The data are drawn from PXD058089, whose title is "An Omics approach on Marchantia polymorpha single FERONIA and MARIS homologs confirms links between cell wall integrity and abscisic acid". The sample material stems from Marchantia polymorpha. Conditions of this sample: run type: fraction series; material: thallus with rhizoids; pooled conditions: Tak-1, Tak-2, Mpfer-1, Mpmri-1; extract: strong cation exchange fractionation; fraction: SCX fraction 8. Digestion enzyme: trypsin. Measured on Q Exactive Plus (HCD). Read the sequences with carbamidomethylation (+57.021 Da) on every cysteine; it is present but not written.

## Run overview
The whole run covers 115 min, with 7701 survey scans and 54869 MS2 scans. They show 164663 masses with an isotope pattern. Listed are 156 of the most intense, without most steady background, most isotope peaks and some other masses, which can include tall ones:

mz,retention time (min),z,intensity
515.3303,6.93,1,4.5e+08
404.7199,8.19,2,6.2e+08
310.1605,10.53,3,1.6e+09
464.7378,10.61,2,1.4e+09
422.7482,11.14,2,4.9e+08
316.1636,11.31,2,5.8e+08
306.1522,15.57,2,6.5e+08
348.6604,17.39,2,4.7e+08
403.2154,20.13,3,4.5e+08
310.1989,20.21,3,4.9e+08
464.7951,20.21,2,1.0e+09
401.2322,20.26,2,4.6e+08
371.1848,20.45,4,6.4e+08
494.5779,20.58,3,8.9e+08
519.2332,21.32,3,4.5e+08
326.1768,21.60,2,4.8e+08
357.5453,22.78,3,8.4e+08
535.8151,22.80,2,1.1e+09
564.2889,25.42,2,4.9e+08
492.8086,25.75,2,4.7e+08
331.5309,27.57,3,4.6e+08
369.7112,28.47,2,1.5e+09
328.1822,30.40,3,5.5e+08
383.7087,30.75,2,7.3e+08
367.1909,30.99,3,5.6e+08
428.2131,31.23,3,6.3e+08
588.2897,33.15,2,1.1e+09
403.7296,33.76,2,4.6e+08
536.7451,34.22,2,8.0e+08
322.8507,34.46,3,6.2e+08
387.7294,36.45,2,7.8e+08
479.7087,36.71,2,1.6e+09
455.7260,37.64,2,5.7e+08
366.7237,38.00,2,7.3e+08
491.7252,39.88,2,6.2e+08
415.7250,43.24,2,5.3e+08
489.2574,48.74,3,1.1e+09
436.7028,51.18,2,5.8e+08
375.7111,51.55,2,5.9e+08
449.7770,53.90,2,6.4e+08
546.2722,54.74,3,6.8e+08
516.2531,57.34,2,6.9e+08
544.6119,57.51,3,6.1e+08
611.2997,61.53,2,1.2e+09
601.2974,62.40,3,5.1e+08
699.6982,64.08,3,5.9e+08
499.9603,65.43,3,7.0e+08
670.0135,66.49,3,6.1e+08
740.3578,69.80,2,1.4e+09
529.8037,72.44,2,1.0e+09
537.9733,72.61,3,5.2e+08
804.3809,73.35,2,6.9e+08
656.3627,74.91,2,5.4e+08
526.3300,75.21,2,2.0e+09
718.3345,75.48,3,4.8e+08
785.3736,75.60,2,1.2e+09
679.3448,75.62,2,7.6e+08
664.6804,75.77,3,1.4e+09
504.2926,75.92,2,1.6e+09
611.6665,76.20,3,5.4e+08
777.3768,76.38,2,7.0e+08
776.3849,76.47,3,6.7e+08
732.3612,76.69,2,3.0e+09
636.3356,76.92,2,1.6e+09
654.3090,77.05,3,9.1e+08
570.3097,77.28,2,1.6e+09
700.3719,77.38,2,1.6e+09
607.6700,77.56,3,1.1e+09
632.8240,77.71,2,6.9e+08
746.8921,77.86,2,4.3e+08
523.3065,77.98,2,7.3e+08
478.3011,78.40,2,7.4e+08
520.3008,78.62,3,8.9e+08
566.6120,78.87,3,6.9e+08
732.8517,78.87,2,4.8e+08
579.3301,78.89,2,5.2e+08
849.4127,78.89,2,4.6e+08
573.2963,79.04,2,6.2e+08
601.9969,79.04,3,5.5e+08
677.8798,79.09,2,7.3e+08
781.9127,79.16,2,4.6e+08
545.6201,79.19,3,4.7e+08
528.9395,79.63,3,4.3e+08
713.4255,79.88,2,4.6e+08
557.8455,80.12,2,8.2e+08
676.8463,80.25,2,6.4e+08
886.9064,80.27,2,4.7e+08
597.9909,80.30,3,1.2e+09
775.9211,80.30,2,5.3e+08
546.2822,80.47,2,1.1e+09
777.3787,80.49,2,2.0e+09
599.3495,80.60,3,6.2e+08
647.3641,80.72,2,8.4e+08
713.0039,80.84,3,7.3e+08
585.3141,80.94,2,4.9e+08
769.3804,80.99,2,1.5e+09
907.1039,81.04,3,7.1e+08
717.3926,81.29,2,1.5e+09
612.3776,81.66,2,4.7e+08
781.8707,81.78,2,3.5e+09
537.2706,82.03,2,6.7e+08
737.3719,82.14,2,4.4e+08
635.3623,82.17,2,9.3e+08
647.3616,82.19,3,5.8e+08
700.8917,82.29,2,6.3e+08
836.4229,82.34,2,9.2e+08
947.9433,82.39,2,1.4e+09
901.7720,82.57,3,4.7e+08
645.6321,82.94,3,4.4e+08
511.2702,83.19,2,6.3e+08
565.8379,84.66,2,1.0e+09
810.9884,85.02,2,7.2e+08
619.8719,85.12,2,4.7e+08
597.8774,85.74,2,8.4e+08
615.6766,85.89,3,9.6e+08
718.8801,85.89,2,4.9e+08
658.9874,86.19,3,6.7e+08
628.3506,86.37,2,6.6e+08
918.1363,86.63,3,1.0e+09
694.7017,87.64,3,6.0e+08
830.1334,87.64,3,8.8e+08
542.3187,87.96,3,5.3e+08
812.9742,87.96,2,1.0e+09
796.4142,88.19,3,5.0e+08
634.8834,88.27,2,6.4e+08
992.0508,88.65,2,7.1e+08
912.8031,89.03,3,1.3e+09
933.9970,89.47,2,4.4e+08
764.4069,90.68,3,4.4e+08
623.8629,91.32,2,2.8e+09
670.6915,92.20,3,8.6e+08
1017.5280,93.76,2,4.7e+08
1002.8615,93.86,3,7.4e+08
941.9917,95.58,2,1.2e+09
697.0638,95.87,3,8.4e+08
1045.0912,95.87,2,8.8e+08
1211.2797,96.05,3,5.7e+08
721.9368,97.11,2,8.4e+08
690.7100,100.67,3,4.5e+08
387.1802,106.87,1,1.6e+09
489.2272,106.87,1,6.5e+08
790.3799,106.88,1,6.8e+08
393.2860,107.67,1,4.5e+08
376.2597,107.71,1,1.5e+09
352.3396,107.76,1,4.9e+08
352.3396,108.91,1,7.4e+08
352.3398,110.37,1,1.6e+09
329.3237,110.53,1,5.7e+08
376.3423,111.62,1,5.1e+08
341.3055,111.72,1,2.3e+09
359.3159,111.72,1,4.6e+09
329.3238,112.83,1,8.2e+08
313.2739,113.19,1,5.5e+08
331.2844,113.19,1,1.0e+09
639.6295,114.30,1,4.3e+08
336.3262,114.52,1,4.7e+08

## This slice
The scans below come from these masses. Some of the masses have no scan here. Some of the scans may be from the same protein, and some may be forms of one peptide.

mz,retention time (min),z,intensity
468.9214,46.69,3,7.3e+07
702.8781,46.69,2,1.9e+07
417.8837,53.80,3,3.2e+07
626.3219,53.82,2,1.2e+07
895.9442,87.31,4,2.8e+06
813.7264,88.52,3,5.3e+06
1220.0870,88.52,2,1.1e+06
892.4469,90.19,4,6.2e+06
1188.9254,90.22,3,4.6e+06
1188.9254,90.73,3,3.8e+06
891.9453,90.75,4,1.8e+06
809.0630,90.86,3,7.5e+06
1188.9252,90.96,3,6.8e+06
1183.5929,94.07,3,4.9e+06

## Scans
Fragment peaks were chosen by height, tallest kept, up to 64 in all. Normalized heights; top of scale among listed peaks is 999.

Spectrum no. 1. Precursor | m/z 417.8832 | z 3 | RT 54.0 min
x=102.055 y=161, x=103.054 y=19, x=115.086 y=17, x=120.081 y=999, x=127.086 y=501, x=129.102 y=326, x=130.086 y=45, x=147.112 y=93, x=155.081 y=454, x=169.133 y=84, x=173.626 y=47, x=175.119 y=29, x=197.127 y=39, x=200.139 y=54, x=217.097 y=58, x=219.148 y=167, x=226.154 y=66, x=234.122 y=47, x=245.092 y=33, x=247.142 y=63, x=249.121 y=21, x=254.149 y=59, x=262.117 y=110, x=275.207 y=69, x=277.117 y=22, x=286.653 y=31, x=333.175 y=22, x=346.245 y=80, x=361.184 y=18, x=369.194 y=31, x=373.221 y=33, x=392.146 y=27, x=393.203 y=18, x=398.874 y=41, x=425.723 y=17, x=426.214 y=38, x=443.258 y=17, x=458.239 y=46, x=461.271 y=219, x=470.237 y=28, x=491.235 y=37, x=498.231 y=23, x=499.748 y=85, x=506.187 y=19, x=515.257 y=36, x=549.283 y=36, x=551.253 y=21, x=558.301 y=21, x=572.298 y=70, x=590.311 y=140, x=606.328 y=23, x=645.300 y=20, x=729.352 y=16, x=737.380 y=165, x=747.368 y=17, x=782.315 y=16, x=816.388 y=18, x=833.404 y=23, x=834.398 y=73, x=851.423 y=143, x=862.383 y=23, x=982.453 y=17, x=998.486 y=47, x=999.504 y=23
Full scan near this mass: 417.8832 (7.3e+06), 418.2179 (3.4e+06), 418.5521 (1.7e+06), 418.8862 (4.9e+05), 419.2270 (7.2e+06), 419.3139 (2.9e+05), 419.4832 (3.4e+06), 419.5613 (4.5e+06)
Putative peptide: GPVFNFEDAKK
Probability correct: 99%
Could also be: none
Peak annotations:
* 147.112 = y1
* 275.207 = y2
* 346.245 = y3
* 173.626 = y3(2+)
* 461.271 = y4
* 590.311 = y5
* 737.380 = y6
* 369.194 = y6(2+)
* 851.423 = y7
* 426.214 = y7(2+)
* 998.486 = y8
* 499.748 = y8(2+)
* 549.283 = y9(2+)
* 398.874 = y10(3+)
* 155.081 = b2
* 254.149 = b3
* 515.257 = b5
* 129.102 = y1-H2O
* 130.086 = y1-NH3
* 443.258 = y4-H2O
* 572.298 = y5-H2O
* 286.653 = y5-H2O(2+)
* 834.398 = y7-NH3
* 491.235 = y8-NH3(2+)
* 498.231 = b5-NH3
* 645.300 = b6-NH3
* 127.086 = a2
* 226.154 = a3
* 169.133 = int(PV-CO)
* 197.127 = int(PV)
* 200.139 = int(AK)
* 219.148 = int(VF-CO)
* 234.122 = int(FN-CO)
* 247.142 = int(VF)
* 249.121 = int(FE-CO)
* 262.117 = int(FN)
* 277.117 = int(FE)
* 361.184 = int(VFN)
* 392.146 = int(FED)
* 458.239 = int(PVFN)
* 506.187 = int(NFED)
* 102.055 = Imm-E
* 120.081 = Imm-F

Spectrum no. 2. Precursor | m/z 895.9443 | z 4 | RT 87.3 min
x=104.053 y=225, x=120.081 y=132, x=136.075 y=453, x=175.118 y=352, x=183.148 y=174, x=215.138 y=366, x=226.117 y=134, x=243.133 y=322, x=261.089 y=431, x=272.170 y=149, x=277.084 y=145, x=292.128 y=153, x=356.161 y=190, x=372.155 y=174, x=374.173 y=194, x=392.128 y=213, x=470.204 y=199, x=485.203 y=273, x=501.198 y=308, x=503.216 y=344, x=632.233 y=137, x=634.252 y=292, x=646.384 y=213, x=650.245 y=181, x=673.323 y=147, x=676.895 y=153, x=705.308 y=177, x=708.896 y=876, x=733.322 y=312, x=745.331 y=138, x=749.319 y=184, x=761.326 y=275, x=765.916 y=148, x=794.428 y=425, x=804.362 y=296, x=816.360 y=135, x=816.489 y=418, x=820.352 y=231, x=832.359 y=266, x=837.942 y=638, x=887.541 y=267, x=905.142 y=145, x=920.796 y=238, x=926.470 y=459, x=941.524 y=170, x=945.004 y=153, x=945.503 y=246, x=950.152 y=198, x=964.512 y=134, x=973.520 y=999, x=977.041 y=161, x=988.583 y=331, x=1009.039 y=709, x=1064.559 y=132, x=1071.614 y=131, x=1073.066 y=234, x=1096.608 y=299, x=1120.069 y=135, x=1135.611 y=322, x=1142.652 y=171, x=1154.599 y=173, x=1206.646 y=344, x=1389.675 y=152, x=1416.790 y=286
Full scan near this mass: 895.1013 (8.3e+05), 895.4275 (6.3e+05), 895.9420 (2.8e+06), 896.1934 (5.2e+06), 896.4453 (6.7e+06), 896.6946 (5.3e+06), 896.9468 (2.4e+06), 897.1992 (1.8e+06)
Putative peptide: EIMEM[Oxidation]VAPAGPMYQAGTLSGNPLAM[Oxidation]TAGIETLKR
Probability correct: 65%
Could also be: EIMEMVAPAGPM[Oxidation]YQAGTLSGNPLAM[Oxidation]TAGIETLKR (confidence 30%)
Peak annotations for the first candidate:
* 175.118 = y1
* 646.384 = y5
* 816.489 = y7
* 988.583 = y9
* 1135.611 = y10
* 1206.646 = y11
* 1416.790 = y13
* 708.896 = y13(2+)
* 765.916 = y14(2+)
* 794.428 = y15(2+)
* 837.942 = y16(2+)
* 945.004 = y18(2+)
* 973.520 = y19(2+)
* 1009.039 = y20(2+)
* 1073.066 = y21(2+)
* 1154.599 = y22(2+)
* 243.133 = b2
* 374.173 = b3
* 503.216 = b4
* 650.245 = b5
* 749.319 = b6
* 820.352 = b7
* 1071.614 = y10-CH4SO
* 1142.652 = y11-CH4SO
* 676.895 = y13-CH4SO(2+)
* 941.524 = y19-CH4SO(2+)
* 964.512 = y19-H2O(2+)
* 977.041 = y20-CH4SO(2+)
* 1064.559 = y21-NH3(2+)
* 356.161 = b3-H2O
* 485.203 = b4-H2O
* 632.233 = b5-H2O
* 215.138 = a2
* 226.117 = int(PAG)
* 261.089 = int(ME)
* 277.084 = int(EM[Oxidation])
* 292.128 = int(YQ)
* 104.053 = Imm-M
* 136.075 = Imm-Y
* 945.503 = y18(2+) M+1

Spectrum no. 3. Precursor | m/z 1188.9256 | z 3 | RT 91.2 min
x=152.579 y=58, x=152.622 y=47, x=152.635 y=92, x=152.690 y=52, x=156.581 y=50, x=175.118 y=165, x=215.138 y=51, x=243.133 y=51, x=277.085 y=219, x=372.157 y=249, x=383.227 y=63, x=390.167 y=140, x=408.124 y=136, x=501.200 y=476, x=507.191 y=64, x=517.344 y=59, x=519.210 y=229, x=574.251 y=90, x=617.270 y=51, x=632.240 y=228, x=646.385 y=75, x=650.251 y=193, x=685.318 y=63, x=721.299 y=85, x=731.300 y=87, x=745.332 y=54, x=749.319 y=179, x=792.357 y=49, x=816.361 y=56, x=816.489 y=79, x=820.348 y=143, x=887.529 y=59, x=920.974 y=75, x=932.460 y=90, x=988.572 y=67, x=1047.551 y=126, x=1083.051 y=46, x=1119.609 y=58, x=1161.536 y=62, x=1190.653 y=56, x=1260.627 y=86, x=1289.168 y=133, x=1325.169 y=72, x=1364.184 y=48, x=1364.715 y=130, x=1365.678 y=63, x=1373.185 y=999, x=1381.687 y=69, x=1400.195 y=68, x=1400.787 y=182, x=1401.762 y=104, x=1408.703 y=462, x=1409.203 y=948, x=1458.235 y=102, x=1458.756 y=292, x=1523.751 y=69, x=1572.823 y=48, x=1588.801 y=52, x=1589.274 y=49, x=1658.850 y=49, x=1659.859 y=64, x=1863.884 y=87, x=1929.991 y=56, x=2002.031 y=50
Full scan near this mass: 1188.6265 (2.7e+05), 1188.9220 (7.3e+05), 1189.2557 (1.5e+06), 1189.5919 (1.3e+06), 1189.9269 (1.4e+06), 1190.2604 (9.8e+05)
Putative peptide: EIM[Oxidation]EMVAPAGPMYQAGTLSGNPLAMTAGIETLKR
Probability correct: 99%
Could also be: none
Peak annotations:
* 175.118 = y1
* 517.344 = y4
* 646.385 = y5
* 816.489 = y7
* 887.529 = y8
* 988.572 = y9
* 1119.609 = y10
* 1190.653 = y11
* 1400.787 = y13
* 1260.627 = y24(2+)
* 1289.168 = y25(2+)
* 1373.185 = y27(2+)
* 1408.703 = y28(2+)
* 1458.235 = y29(2+)
* 1523.751 = y30(2+)
* 243.133 = b2
* 390.167 = b3
* 519.210 = b4
* 650.251 = b5
* 749.319 = b6
* 820.348 = b7
* 1364.184 = y27-H2O(2+)
* 1400.195 = y28-NH3(2+)
* 372.157 = b3-H2O
* 501.200 = b4-H2O
* 632.240 = b5-H2O
* 685.318 = b6-CH4SO
* 731.300 = b6-H2O
* 215.138 = a2
* 792.357 = a7
* 277.085 = int(M[Oxidation]E)
* 408.124 = int(M[Oxidation]EM)
* 507.191 = int(M[Oxidation]EMV)
* 617.270 = int(PAGPMY)
* 1409.203 = y28(2+) M+1

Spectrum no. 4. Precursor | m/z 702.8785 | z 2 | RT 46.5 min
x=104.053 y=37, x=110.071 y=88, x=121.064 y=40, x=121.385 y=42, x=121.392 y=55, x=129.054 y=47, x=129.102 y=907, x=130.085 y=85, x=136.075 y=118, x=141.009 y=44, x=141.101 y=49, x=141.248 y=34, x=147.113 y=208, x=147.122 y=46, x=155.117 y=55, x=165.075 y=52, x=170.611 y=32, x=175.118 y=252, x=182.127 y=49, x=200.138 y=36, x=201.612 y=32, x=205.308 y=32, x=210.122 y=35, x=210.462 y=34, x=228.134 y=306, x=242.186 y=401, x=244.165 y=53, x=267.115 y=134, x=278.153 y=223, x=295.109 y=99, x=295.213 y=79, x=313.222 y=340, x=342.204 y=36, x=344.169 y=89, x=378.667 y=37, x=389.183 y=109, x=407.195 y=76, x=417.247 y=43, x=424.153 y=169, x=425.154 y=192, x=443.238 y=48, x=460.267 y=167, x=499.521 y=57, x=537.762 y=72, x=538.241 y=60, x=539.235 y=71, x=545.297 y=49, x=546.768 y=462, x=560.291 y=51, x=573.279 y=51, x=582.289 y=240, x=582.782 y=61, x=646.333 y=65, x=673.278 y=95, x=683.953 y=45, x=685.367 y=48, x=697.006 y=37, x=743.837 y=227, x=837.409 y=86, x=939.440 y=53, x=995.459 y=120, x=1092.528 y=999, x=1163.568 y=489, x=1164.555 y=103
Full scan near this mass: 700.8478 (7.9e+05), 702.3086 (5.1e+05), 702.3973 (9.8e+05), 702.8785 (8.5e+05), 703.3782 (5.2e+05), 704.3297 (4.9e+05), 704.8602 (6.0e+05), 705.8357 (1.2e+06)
Putative peptide: LKAPGTYEQLER
Probability correct: 99%
Could also be: none
Peak annotations:
* 175.118 = y1
* 417.247 = y3
* 837.409 = y6
* 1092.528 = y9
* 546.768 = y9(2+)
* 1163.568 = y10
* 582.289 = y10(2+)
* 646.333 = y11(2+)
* 242.186 = b2
* 313.222 = b3
* 537.762 = y9-H2O(2+)
* 573.279 = y10-H2O(2+)
* 295.213 = b3-H2O
* 200.138 = int(KA)
* 136.075 = Imm-Y

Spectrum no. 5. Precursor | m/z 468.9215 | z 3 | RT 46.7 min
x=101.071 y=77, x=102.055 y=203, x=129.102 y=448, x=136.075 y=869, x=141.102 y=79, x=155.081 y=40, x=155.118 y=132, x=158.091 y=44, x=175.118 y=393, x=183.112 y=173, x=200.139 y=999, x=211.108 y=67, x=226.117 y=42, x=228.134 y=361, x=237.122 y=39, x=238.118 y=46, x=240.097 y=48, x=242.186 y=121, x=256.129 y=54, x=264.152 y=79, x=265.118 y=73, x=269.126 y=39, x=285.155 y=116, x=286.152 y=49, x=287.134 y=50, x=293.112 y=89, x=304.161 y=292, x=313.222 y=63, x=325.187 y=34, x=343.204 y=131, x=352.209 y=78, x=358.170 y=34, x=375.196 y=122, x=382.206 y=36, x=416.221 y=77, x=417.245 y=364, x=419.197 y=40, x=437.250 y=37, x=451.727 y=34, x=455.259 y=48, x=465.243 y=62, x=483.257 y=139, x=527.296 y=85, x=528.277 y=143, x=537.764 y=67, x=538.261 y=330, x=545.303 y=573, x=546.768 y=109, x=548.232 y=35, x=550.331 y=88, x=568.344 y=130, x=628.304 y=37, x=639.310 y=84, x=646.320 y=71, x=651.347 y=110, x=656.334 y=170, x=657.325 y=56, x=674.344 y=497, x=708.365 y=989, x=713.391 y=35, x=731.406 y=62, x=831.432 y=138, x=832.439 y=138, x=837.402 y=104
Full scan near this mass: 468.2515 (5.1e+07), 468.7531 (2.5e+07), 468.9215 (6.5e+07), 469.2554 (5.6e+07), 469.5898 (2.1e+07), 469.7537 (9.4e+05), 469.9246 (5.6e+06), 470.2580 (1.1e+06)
The same neutral mass as scan 4, at another charge and at about the same time. Recurring here: that scan's b2, b3, y1, y3, y6 and y9(2+).
Putative peptide: LKAPGTYEQLER
Probability correct: 99%
Could also be: none
Peak annotations:
* 175.118 = y1
* 304.161 = y2
* 417.245 = y3
* 545.303 = y4
* 674.344 = y5
* 837.402 = y6
* 546.768 = y9(2+)
* 242.186 = b2
* 313.222 = b3
* 568.344 = b6
* 731.406 = b7
* 158.091 = y1-NH3
* 286.152 = y2-H2O
* 287.134 = y2-NH3
* 527.296 = y4-H2O
* 528.277 = y4-NH3
* 264.152 = y4-H2O(2+)
* 656.334 = y5-H2O
* 537.764 = y9-H2O(2+)
* 550.331 = b6-H2O
* 713.391 = b7-H2O
* 155.081 = int(PG)
* 200.139 = int(KA)
* 226.117 = int(APG)
* 237.122 = int(TY-CO)
* 238.118 = int(PGT-H2O)
* 256.129 = int(PGT)
* 265.118 = int(TY)
* 293.112 = int(YE)
* 548.232 = int(PGTYE)
* 101.071 = Imm-Q
* 102.055 = Imm-E
* 136.075 = Imm-Y

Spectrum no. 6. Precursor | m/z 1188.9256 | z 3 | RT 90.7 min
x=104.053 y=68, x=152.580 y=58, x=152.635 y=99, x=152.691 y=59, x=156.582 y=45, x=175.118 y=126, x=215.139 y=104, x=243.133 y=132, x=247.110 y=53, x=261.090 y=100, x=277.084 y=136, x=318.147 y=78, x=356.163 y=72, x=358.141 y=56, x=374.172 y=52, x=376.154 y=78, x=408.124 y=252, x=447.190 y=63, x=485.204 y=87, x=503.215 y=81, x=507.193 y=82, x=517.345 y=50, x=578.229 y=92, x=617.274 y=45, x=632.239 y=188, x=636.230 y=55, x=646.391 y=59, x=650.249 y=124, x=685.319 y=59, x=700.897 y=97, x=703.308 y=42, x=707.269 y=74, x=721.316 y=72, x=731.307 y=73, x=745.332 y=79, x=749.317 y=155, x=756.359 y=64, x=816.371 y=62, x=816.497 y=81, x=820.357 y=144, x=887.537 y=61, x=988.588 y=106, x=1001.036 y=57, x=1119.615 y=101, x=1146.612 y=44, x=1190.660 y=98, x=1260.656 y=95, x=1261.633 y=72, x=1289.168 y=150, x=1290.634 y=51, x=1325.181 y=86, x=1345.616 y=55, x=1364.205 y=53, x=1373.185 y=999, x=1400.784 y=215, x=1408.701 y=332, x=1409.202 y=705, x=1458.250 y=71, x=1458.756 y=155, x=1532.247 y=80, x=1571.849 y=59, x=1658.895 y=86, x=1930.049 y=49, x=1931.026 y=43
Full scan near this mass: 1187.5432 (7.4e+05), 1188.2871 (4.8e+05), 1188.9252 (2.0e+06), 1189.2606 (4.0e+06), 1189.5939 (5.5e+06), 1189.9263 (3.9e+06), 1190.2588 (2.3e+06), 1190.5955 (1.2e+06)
Same precursor as scan 3. A modification may sit on another residue here, which would move the fragments between the two sites. The peaks in common include scan 3's y9, y10, y11, y13, y25(2+), y27(2+), y28(2+) and y29(2+).
Putative peptide: EIMEM[Oxidation]VAPAGPMYQAGTLSGNPLAMTAGIETLKR
Probability correct: 99%
Could also be: none
Peak annotations:
* 175.118 = y1
* 517.345 = y4
* 646.391 = y5
* 816.497 = y7
* 887.537 = y8
* 988.588 = y9
* 1119.615 = y10
* 1190.660 = y11
* 1400.784 = y13
* 700.897 = y13(2+)
* 1571.849 = y15
* 1658.895 = y16
* 1930.049 = y19
* 1001.036 = y20(2+)
* 1146.612 = y22(2+)
* 1260.656 = y24(2+)
* 1289.168 = y25(2+)
* 1373.185 = y27(2+)
* 1408.701 = y28(2+)
* 1458.250 = y29(2+)
* 243.133 = b2
* 374.172 = b3
* 503.215 = b4
* 650.249 = b5
* 749.317 = b6
* 820.357 = b7
* 1364.205 = y27-H2O(2+)
* 356.163 = b3-H2O
* 485.204 = b4-H2O
* 632.239 = b5-H2O
* 685.319 = b6-CH4SO
* 731.307 = b6-H2O
* 756.359 = b7-CH4SO
* 215.139 = a2
* 247.110 = int(M[Oxidation]V)
* 261.090 = int(ME)
* 277.084 = int(EM[Oxidation])
* 318.147 = int(M[Oxidation]VA)
* 358.141 = int(EM[Oxidation]V-H2O)
* 376.154 = int(EM[Oxidation]V)
* 408.124 = int(MEM[Oxidation])
* 447.190 = int(EM[Oxidation]VA)
* 507.193 = int(MEM[Oxidation]V)
* 617.274 = int(PAGPMY)
* 104.053 = Imm-M
* 1409.202 = y28(2+) M+1
* 1458.756 = y29(2+) M+1

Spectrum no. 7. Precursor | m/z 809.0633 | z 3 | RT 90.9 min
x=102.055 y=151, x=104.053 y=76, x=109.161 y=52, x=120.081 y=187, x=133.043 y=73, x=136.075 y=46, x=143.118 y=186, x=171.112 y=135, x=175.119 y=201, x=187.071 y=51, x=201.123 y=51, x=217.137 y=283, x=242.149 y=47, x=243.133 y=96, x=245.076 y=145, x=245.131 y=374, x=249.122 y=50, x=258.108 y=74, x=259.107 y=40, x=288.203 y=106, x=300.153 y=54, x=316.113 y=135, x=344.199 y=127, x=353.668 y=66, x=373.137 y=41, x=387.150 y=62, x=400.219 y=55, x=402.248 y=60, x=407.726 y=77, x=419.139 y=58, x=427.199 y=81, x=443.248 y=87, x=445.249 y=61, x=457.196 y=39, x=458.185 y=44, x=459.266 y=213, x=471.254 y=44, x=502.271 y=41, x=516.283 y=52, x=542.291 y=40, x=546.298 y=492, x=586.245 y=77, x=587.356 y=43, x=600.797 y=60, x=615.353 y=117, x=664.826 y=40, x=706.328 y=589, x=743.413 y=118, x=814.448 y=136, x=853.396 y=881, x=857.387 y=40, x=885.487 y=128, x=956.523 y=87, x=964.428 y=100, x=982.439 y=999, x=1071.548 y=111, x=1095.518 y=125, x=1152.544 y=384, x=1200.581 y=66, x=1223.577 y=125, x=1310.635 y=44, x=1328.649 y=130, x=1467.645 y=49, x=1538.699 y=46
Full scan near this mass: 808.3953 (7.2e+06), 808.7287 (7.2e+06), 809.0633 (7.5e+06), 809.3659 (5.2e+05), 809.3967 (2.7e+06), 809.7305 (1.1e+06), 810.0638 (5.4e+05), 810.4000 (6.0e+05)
Putative peptide: MLVTGLQAAADEAGIEFCSGNIR isolated at M+2
Probability correct: 99%
Could also be: none
Peak annotations:
* 175.119 = y1
* 288.203 = y2
* 402.248 = y3
* 459.266 = y4
* 546.298 = y5
* 706.328 = y6
* 353.668 = y6(2+)
* 853.396 = y7
* 427.199 = y7(2+)
* 982.439 = y8
* 1095.518 = y9
* 1152.544 = y10
* 1223.577 = y11
* 1467.645 = y13
* 1538.699 = y14
* 245.131 = b2
* 344.199 = b3
* 445.249 = b4
* 502.271 = b5
* 615.353 = b6
* 743.413 = b7
* 814.448 = b8
* 885.487 = b9
* 956.523 = b10
* 1071.548 = b11
* 1200.581 = b12
* 1328.649 = b14
* 964.428 = y8-H2O
* 1310.635 = b14-H2O
* 217.137 = a2
* 587.356 = a6
* 143.118 = int(GL-CO)
* 171.112 = int(GL)
* 187.071 = int(AD)
* 201.123 = int(VT)
* 242.149 = int(LQ)
* 243.133 = int(IE)
* 245.076 = int(DE)
* 258.108 = int(AAD)
* 300.153 = int(GIE)
* 316.113 = int(ADE)
* 373.137 = int(DEAG)
* 387.150 = int(AADE)
* 400.219 = int(TGLQ)
* 102.055 = Imm-E
* 104.053 = Imm-M
* 120.081 = Imm-F
* 133.043 = Imm-C(cam)

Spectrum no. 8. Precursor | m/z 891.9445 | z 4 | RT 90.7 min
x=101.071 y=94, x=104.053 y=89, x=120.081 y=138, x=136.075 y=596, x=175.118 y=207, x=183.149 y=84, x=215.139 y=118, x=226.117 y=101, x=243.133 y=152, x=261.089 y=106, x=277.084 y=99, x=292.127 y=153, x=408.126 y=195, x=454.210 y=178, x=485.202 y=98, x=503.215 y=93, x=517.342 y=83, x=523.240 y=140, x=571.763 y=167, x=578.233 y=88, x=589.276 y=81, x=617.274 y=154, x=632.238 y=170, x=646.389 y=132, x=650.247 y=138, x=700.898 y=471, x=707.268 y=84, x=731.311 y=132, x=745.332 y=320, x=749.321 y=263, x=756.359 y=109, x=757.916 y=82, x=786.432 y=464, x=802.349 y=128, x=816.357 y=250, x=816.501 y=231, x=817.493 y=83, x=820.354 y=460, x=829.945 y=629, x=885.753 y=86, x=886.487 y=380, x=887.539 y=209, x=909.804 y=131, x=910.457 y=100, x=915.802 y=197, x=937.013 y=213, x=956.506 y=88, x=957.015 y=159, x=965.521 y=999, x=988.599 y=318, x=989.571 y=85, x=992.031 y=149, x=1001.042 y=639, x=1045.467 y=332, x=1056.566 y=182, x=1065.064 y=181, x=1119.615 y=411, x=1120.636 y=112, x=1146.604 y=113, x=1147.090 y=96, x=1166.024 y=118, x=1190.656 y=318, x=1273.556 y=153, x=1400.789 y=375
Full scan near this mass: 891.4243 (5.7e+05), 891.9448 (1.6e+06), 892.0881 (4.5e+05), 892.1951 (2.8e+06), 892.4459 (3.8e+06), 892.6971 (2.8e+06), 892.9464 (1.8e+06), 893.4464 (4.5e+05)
The same neutral mass as scan 3, in a different charge state and at about the same time. A modification may sit on another residue here, which would move the fragments between the two sites. Shared peaks include that scan's b7, y1, y4, y5, y7, y10, y11 and y13.
Putative peptide: EIMEM[Oxidation]VAPAGPMYQAGTLSGNPLAMTAGIETLKR
Probability correct: 98%
Could also be: none
Peak annotations:
* 175.118 = y1
* 517.342 = y4
* 646.389 = y5
* 816.501 = y7
* 1119.615 = y10
* 1190.656 = y11
* 1400.789 = y13
* 700.898 = y13(2+)
* 757.916 = y14(2+)
* 786.432 = y15(2+)
* 829.945 = y16(2+)
* 886.487 = y17(2+)
* 937.013 = y18(2+)
* 965.521 = y19(2+)
* 1001.042 = y20(2+)
* 1065.064 = y21(2+)
* 1146.604 = y22(2+)
* 915.802 = y27(3+)
* 243.133 = b2
* 503.215 = b4
* 650.247 = b5
* 749.321 = b6
* 820.354 = b7
* 1045.467 = b10
* 1273.556 = b12
* 956.506 = y19-H2O(2+)
* 957.015 = y19-NH3(2+)
* 992.031 = y20-H2O(2+)
* 1056.566 = y21-NH3(2+)
* 485.202 = b4-H2O
* 632.238 = b5-H2O
* 731.311 = b6-H2O
* 756.359 = b7-CH4SO
* 802.349 = b7-H2O
* 215.139 = a2
* 226.117 = int(PAG)
* 261.089 = int(ME)
* 277.084 = int(EM[Oxidation])
* 292.127 = int(YQ)
* 408.126 = int(MEM[Oxidation])
* 454.210 = int(PAGPM)
* 617.274 = int(PAGPMY)
* 101.071 = Imm-Q
* 104.053 = Imm-M
* 136.075 = Imm-Y

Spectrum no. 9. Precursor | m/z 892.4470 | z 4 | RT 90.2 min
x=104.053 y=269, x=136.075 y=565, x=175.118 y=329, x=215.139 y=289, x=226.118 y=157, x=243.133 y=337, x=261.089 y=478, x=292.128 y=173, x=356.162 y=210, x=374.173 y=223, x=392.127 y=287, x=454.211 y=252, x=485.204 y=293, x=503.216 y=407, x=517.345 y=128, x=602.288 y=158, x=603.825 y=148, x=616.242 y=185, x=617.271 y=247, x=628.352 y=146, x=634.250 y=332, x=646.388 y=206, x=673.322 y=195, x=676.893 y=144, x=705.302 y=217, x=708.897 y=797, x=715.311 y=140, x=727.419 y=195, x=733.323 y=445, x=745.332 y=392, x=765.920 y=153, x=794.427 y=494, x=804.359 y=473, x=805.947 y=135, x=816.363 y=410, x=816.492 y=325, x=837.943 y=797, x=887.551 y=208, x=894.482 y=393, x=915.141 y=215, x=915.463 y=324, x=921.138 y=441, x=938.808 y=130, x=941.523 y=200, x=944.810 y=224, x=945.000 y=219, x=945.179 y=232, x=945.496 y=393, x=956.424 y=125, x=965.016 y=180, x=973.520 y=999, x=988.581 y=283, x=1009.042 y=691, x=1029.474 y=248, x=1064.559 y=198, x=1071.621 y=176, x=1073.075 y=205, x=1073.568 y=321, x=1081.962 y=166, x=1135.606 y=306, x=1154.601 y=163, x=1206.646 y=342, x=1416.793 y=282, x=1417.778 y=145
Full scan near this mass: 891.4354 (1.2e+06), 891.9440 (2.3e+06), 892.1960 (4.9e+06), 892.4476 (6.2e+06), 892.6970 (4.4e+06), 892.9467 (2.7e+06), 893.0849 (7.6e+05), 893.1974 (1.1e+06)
Putative peptide: EIMEMVAPAGPMYQAGTLSGNPLAM[Oxidation]TAGIETLKR isolated at M+2
Probability correct: 99%
Could also be: none
Peak annotations:
* 175.118 = y1
* 517.345 = y4
* 646.388 = y5
* 816.492 = y7
* 988.581 = y9
* 1135.606 = y10
* 1206.646 = y11
* 603.825 = y11(2+)
* 1416.793 = y13
* 708.897 = y13(2+)
* 765.920 = y14(2+)
* 794.427 = y15(2+)
* 837.943 = y16(2+)
* 894.482 = y17(2+)
* 945.000 = y18(2+)
* 973.520 = y19(2+)
* 1009.042 = y20(2+)
* 1073.075 = y21(2+)
* 1154.601 = y22(2+)
* 921.138 = y27(3+)
* 944.810 = y28(3+)
* 243.133 = b2
* 374.173 = b3
* 503.216 = b4
* 634.250 = b5
* 733.323 = b6
* 804.359 = b7
* 1029.474 = b10
* 676.893 = y13-CH4SO(2+)
* 805.947 = y16-CH4SO(2+)
* 941.523 = y19-CH4SO(2+)
* 965.016 = y19-NH3(2+)
* 1064.559 = y21-NH3(2+)
* 356.162 = b3-H2O
* 485.204 = b4-H2O
* 616.242 = b5-H2O
* 715.311 = b6-H2O
* 215.139 = a2
* 226.118 = int(PAG)
* 261.089 = int(ME)
* 292.128 = int(YQ)
* 392.127 = int(MEM)
* 454.211 = int(PAGPM)
* 617.271 = int(PAGPMY)
* 104.053 = Imm-M
* 136.075 = Imm-Y
* 945.496 = y18(2+) M+1
* 1073.568 = y21(2+) M+1

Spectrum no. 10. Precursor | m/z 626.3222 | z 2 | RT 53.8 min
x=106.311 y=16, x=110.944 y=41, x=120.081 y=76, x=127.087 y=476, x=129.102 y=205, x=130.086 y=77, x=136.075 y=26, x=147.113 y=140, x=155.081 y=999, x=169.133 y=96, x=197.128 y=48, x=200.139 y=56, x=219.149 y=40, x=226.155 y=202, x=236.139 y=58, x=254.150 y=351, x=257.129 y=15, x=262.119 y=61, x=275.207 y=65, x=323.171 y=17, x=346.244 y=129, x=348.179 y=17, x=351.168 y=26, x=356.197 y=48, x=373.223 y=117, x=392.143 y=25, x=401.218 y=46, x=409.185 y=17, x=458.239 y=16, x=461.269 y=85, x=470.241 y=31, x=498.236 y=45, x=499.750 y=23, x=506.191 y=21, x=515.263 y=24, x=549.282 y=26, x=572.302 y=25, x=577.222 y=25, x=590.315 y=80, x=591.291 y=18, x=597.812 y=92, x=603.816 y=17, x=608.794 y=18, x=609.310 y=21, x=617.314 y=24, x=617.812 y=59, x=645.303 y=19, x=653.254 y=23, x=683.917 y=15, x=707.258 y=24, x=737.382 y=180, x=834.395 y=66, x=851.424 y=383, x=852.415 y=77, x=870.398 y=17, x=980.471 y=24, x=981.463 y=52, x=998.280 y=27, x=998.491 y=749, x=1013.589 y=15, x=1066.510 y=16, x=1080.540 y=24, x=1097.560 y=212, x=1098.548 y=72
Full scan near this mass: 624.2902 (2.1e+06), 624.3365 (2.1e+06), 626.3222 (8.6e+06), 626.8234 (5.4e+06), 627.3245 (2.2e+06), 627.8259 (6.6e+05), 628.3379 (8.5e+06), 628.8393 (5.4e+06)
Same neutral mass as scan 1, in a different charge state and at about the same time. Recurring here: that scan's y3, y4, y5, y6, y7, y8, y8(2+) and y9(2+).
Putative peptide: GPVFNFEDAKK
Probability correct: 99%
Could also be: none
Peak annotations:
* 147.113 = y1
* 275.207 = y2
* 346.244 = y3
* 461.269 = y4
* 590.315 = y5
* 737.382 = y6
* 851.424 = y7
* 998.491 = y8
* 499.750 = y8(2+)
* 1097.560 = y9
* 549.282 = y9(2+)
* 597.812 = y10(2+)
* 155.081 = b2
* 254.150 = b3
* 401.218 = b4
* 515.263 = b5
* 129.102 = y1-H2O
* 130.086 = y1-NH3
* 572.302 = y5-H2O
* 834.395 = y7-NH3
* 981.463 = y8-NH3
* 1080.540 = y9-NH3
* 236.139 = b3-H2O
* 498.236 = b5-NH3
* 645.303 = b6-NH3
* 127.087 = a2
* 226.155 = a3
* 373.223 = a4
* 617.314 = precursor-H2O(2+)
* 617.812 = precursor-NH3(2+)
* 169.133 = int(PV-CO)
* 197.128 = int(PV)
* 200.139 = int(AK)
* 262.119 = int(FN)
* 392.143 = int(FED)
* 409.185 = int(FNF)
* 458.239 = int(PVFN)
* 506.191 = int(NFED)
* 120.081 = Imm-F

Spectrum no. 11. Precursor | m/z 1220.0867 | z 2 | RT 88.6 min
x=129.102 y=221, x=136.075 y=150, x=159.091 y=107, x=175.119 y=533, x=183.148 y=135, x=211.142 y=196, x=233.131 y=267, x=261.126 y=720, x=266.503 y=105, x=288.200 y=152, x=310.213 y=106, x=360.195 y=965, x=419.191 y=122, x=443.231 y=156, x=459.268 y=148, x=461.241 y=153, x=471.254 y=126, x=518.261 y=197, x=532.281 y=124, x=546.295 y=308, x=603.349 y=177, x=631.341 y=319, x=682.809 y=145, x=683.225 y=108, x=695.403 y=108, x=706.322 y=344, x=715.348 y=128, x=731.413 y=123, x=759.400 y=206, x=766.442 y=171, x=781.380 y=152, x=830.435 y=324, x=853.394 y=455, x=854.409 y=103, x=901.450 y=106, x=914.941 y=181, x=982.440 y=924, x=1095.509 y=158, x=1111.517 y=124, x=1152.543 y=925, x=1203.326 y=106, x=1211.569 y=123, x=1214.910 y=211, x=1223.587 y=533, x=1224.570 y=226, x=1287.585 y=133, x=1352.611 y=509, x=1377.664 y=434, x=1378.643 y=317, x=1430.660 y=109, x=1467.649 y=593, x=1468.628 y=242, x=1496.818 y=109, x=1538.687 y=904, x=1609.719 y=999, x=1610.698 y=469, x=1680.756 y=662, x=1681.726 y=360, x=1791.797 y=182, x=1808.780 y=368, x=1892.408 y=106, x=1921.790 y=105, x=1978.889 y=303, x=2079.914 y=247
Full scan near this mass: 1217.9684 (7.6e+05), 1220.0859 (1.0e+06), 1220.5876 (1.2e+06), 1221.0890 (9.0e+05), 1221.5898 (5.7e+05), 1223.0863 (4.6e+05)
Putative peptide: M[Oxidation]LVTGLQAAADEAGIEFCSGNIR
Probability correct: 99%
Could also be: none
Peak annotations:
* 175.119 = y1
* 288.200 = y2
* 459.268 = y4
* 546.295 = y5
* 706.322 = y6
* 853.394 = y7
* 982.440 = y8
* 1095.509 = y9
* 1152.543 = y10
* 1223.587 = y11
* 1352.611 = y12
* 1467.649 = y13
* 1538.687 = y14
* 1609.719 = y15
* 1680.756 = y16
* 1808.780 = y17
* 1978.889 = y19
* 261.126 = b2
* 360.195 = b3
* 461.241 = b4
* 518.261 = b5
* 631.341 = b6
* 759.400 = b7
* 830.435 = b8
* 1791.797 = y17-NH3
* 443.231 = b4-H2O
* 695.403 = b7-CH4SO
* 766.442 = b8-CH4SO
* 233.131 = a2
* 603.349 = a6
* 731.413 = a7
* 1211.569 = precursor-NH3(2+)

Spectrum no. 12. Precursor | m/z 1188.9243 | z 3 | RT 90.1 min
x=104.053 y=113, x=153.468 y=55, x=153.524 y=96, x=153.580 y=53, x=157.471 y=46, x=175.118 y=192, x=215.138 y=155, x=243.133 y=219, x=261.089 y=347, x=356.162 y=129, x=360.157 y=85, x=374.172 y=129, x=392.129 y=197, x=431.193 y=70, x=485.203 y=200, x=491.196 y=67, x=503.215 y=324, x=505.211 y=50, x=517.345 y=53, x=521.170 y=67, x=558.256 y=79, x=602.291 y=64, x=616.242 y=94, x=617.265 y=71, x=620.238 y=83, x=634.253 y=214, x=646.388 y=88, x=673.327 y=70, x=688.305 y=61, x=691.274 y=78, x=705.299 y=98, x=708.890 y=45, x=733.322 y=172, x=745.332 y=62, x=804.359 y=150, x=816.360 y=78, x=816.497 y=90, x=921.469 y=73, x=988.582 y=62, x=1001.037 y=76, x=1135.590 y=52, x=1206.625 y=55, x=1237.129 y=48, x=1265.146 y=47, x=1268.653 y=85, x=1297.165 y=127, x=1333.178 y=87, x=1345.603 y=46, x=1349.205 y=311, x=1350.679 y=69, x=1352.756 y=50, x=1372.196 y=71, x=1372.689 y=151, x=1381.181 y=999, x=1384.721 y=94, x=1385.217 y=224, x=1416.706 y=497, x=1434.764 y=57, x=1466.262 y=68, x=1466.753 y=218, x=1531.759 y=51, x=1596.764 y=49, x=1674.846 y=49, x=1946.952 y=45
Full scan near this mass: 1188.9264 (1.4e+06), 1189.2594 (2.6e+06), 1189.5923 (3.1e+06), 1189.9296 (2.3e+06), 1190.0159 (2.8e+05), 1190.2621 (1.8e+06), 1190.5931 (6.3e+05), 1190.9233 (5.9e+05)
Same neutral mass as scan 8, at another charge. A modification may sit on another residue here, which would move the fragments between the two sites. Recurring here: that scan's b2, b4, y1, y4, y5 and y7.
Putative peptide: EIMEMVAPAGPMYQAGTLSGNPLAM[Oxidation]TAGIETLKR
Probability correct: 80%
Could also be: EIMEMVAPAGPM[Oxidation]YQAGTLSGNPLAMTAGIETLKR (confidence 10%)
Peak annotations for the first candidate:
* 175.118 = y1
* 517.345 = y4
* 646.388 = y5
* 816.497 = y7
* 988.582 = y9
* 708.890 = y13(2+)
* 1268.653 = y24(2+)
* 1297.165 = y25(2+)
* 1381.181 = y27(2+)
* 1416.706 = y28(2+)
* 1466.262 = y29(2+)
* 1531.759 = y30(2+)
* 243.133 = b2
* 374.172 = b3
* 503.215 = b4
* 634.253 = b5
* 733.322 = b6
* 804.359 = b7
* 1349.205 = y27-CH4SO(2+)
* 1372.196 = y27-H2O(2+)
* 1372.689 = y27-NH3(2+)
* 1384.721 = y28-CH4SO(2+)
* 356.162 = b3-H2O
* 485.203 = b4-H2O
* 616.242 = b5-H2O
* 215.138 = a2
* 261.089 = int(ME)
* 360.157 = int(EMV)
* 392.129 = int(MEM)
* 431.193 = int(EMVA)
* 491.196 = int(MEMV)
* 505.211 = int(IMEM)
* 104.053 = Imm-M
* 1385.217 = y28-CH4SO(2+) M+1
* 1466.753 = y29(2+) M+1

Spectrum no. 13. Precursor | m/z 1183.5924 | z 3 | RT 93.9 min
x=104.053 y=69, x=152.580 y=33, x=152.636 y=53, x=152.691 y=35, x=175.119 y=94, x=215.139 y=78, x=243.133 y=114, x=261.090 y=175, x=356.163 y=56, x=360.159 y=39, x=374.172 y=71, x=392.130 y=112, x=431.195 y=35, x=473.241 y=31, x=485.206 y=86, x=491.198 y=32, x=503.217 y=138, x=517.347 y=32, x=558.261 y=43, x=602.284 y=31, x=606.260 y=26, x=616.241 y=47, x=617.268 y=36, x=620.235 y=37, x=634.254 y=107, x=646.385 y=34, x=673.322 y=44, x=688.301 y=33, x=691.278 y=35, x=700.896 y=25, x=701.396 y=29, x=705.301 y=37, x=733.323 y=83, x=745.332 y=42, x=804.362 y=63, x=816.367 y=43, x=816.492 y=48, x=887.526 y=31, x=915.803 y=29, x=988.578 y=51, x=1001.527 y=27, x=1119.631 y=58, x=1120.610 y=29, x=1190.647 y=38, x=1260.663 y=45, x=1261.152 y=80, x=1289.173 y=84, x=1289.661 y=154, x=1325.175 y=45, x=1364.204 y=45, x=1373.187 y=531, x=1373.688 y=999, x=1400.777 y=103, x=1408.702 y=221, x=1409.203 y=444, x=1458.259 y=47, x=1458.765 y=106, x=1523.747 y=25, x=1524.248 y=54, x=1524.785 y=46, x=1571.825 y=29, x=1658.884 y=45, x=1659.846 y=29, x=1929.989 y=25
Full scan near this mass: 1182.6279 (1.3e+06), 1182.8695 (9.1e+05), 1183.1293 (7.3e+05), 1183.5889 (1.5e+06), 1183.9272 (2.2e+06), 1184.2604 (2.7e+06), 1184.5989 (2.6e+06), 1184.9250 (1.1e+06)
Against scan 8, this peptide measures about 15.99 Da lighter. Recurring here: scan 8's y1, y4, y5, y7, y10, y11, y13 and y13(2+). Shifted by that mass: scan 8's b5 to 634.254, b6 to 733.323, b7 to 804.362.
Putative peptide: EIMEMVAPAGPMYQAGTLSGNPLAMTAGIETLKR
Probability correct: 99%
Could also be: none
Peak annotations:
* 175.119 = y1
* 517.347 = y4
* 646.385 = y5
* 816.492 = y7
* 887.526 = y8
* 988.578 = y9
* 1119.631 = y10
* 1190.647 = y11
* 1400.777 = y13
* 700.896 = y13(2+)
* 1658.884 = y16
* 1260.663 = y24(2+)
* 1289.173 = y25(2+)
* 1373.187 = y27(2+)
* 1408.702 = y28(2+)
* 1458.259 = y29(2+)
* 243.133 = b2
* 374.172 = b3
* 503.217 = b4
* 634.254 = b5
* 733.323 = b6
* 804.362 = b7
* 1364.204 = y27-H2O(2+)
* 356.163 = b3-H2O
* 485.206 = b4-H2O
* 616.241 = b5-H2O
* 215.139 = a2
* 606.260 = a5
* 261.090 = int(ME)
* 360.159 = int(EMV)
* 392.130 = int(MEM)
* 431.195 = int(EMVA)
* 491.198 = int(MEMV)
* 104.053 = Imm-M
* 701.396 = y13(2+) M+1
* 1373.688 = y27(2+) M+1
* 1409.203 = y28(2+) M+1
* 1458.765 = y29(2+) M+1

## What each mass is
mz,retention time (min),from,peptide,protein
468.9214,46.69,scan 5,LKAPGTYEQLER,"glutamate-1-semialdehyde 2,1-aminomutase (A0A2R6WG96)"
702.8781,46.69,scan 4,LKAPGTYEQLER,"glutamate-1-semialdehyde 2,1-aminomutase (A0A2R6WG96)"
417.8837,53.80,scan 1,GPVFNFEDAKK,"glutamate-1-semialdehyde 2,1-aminomutase (A0A2R6WG96)"
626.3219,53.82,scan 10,GPVFNFEDAKK,"glutamate-1-semialdehyde 2,1-aminomutase (A0A2R6WG96)"
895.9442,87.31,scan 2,EIMEM[Oxidation]VAPAGPMYQAGTLSGNPLAM[Oxidation]TAGIETLKR (site uncertain),"glutamate-1-semialdehyde 2,1-aminomutase (A0A2R6WG96)"
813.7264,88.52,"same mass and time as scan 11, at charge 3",M[Oxidation]LVTGLQAAADEAGIEFCSGNIR,"glutamate-1-semialdehyde 2,1-aminomutase (A0A2R6WG96)"
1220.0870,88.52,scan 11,M[Oxidation]LVTGLQAAADEAGIEFCSGNIR,"glutamate-1-semialdehyde 2,1-aminomutase (A0A2R6WG96)"
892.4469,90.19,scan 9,EIMEMVAPAGPMYQAGTLSGNPLAM[Oxidation]TAGIETLKR isolated at M+2,"glutamate-1-semialdehyde 2,1-aminomutase (A0A2R6WG96)"
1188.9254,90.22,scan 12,EIMEMVAPAGPMYQAGTLSGNPLAM[Oxidation]TAGIETLKR (site uncertain),"glutamate-1-semialdehyde 2,1-aminomutase (A0A2R6WG96)"
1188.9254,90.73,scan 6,EIMEM[Oxidation]VAPAGPMYQAGTLSGNPLAMTAGIETLKR,"glutamate-1-semialdehyde 2,1-aminomutase (A0A2R6WG96)"
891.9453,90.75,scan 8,EIMEM[Oxidation]VAPAGPMYQAGTLSGNPLAMTAGIETLKR,"glutamate-1-semialdehyde 2,1-aminomutase (A0A2R6WG96)"
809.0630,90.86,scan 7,MLVTGLQAAADEAGIEFCSGNIR isolated at M+2,"glutamate-1-semialdehyde 2,1-aminomutase (A0A2R6WG96)"
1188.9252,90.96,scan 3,EIM[Oxidation]EMVAPAGPMYQAGTLSGNPLAMTAGIETLKR,"glutamate-1-semialdehyde 2,1-aminomutase (A0A2R6WG96)"
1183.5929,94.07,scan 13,EIMEMVAPAGPMYQAGTLSGNPLAMTAGIETLKR,"glutamate-1-semialdehyde 2,1-aminomutase (A0A2R6WG96)"

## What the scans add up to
- Scans 1, 2, 3, 4, 5, 6, 7, 8, 9, 10, 11, 12 and 13: 4 peptides of glutamate-1-semialdehyde 2,1-aminomutase (MARPO_0094s0038, A0A2R6WG96). These scans cover residues 338-383, 387-409 and 419-429 of its 482 residues.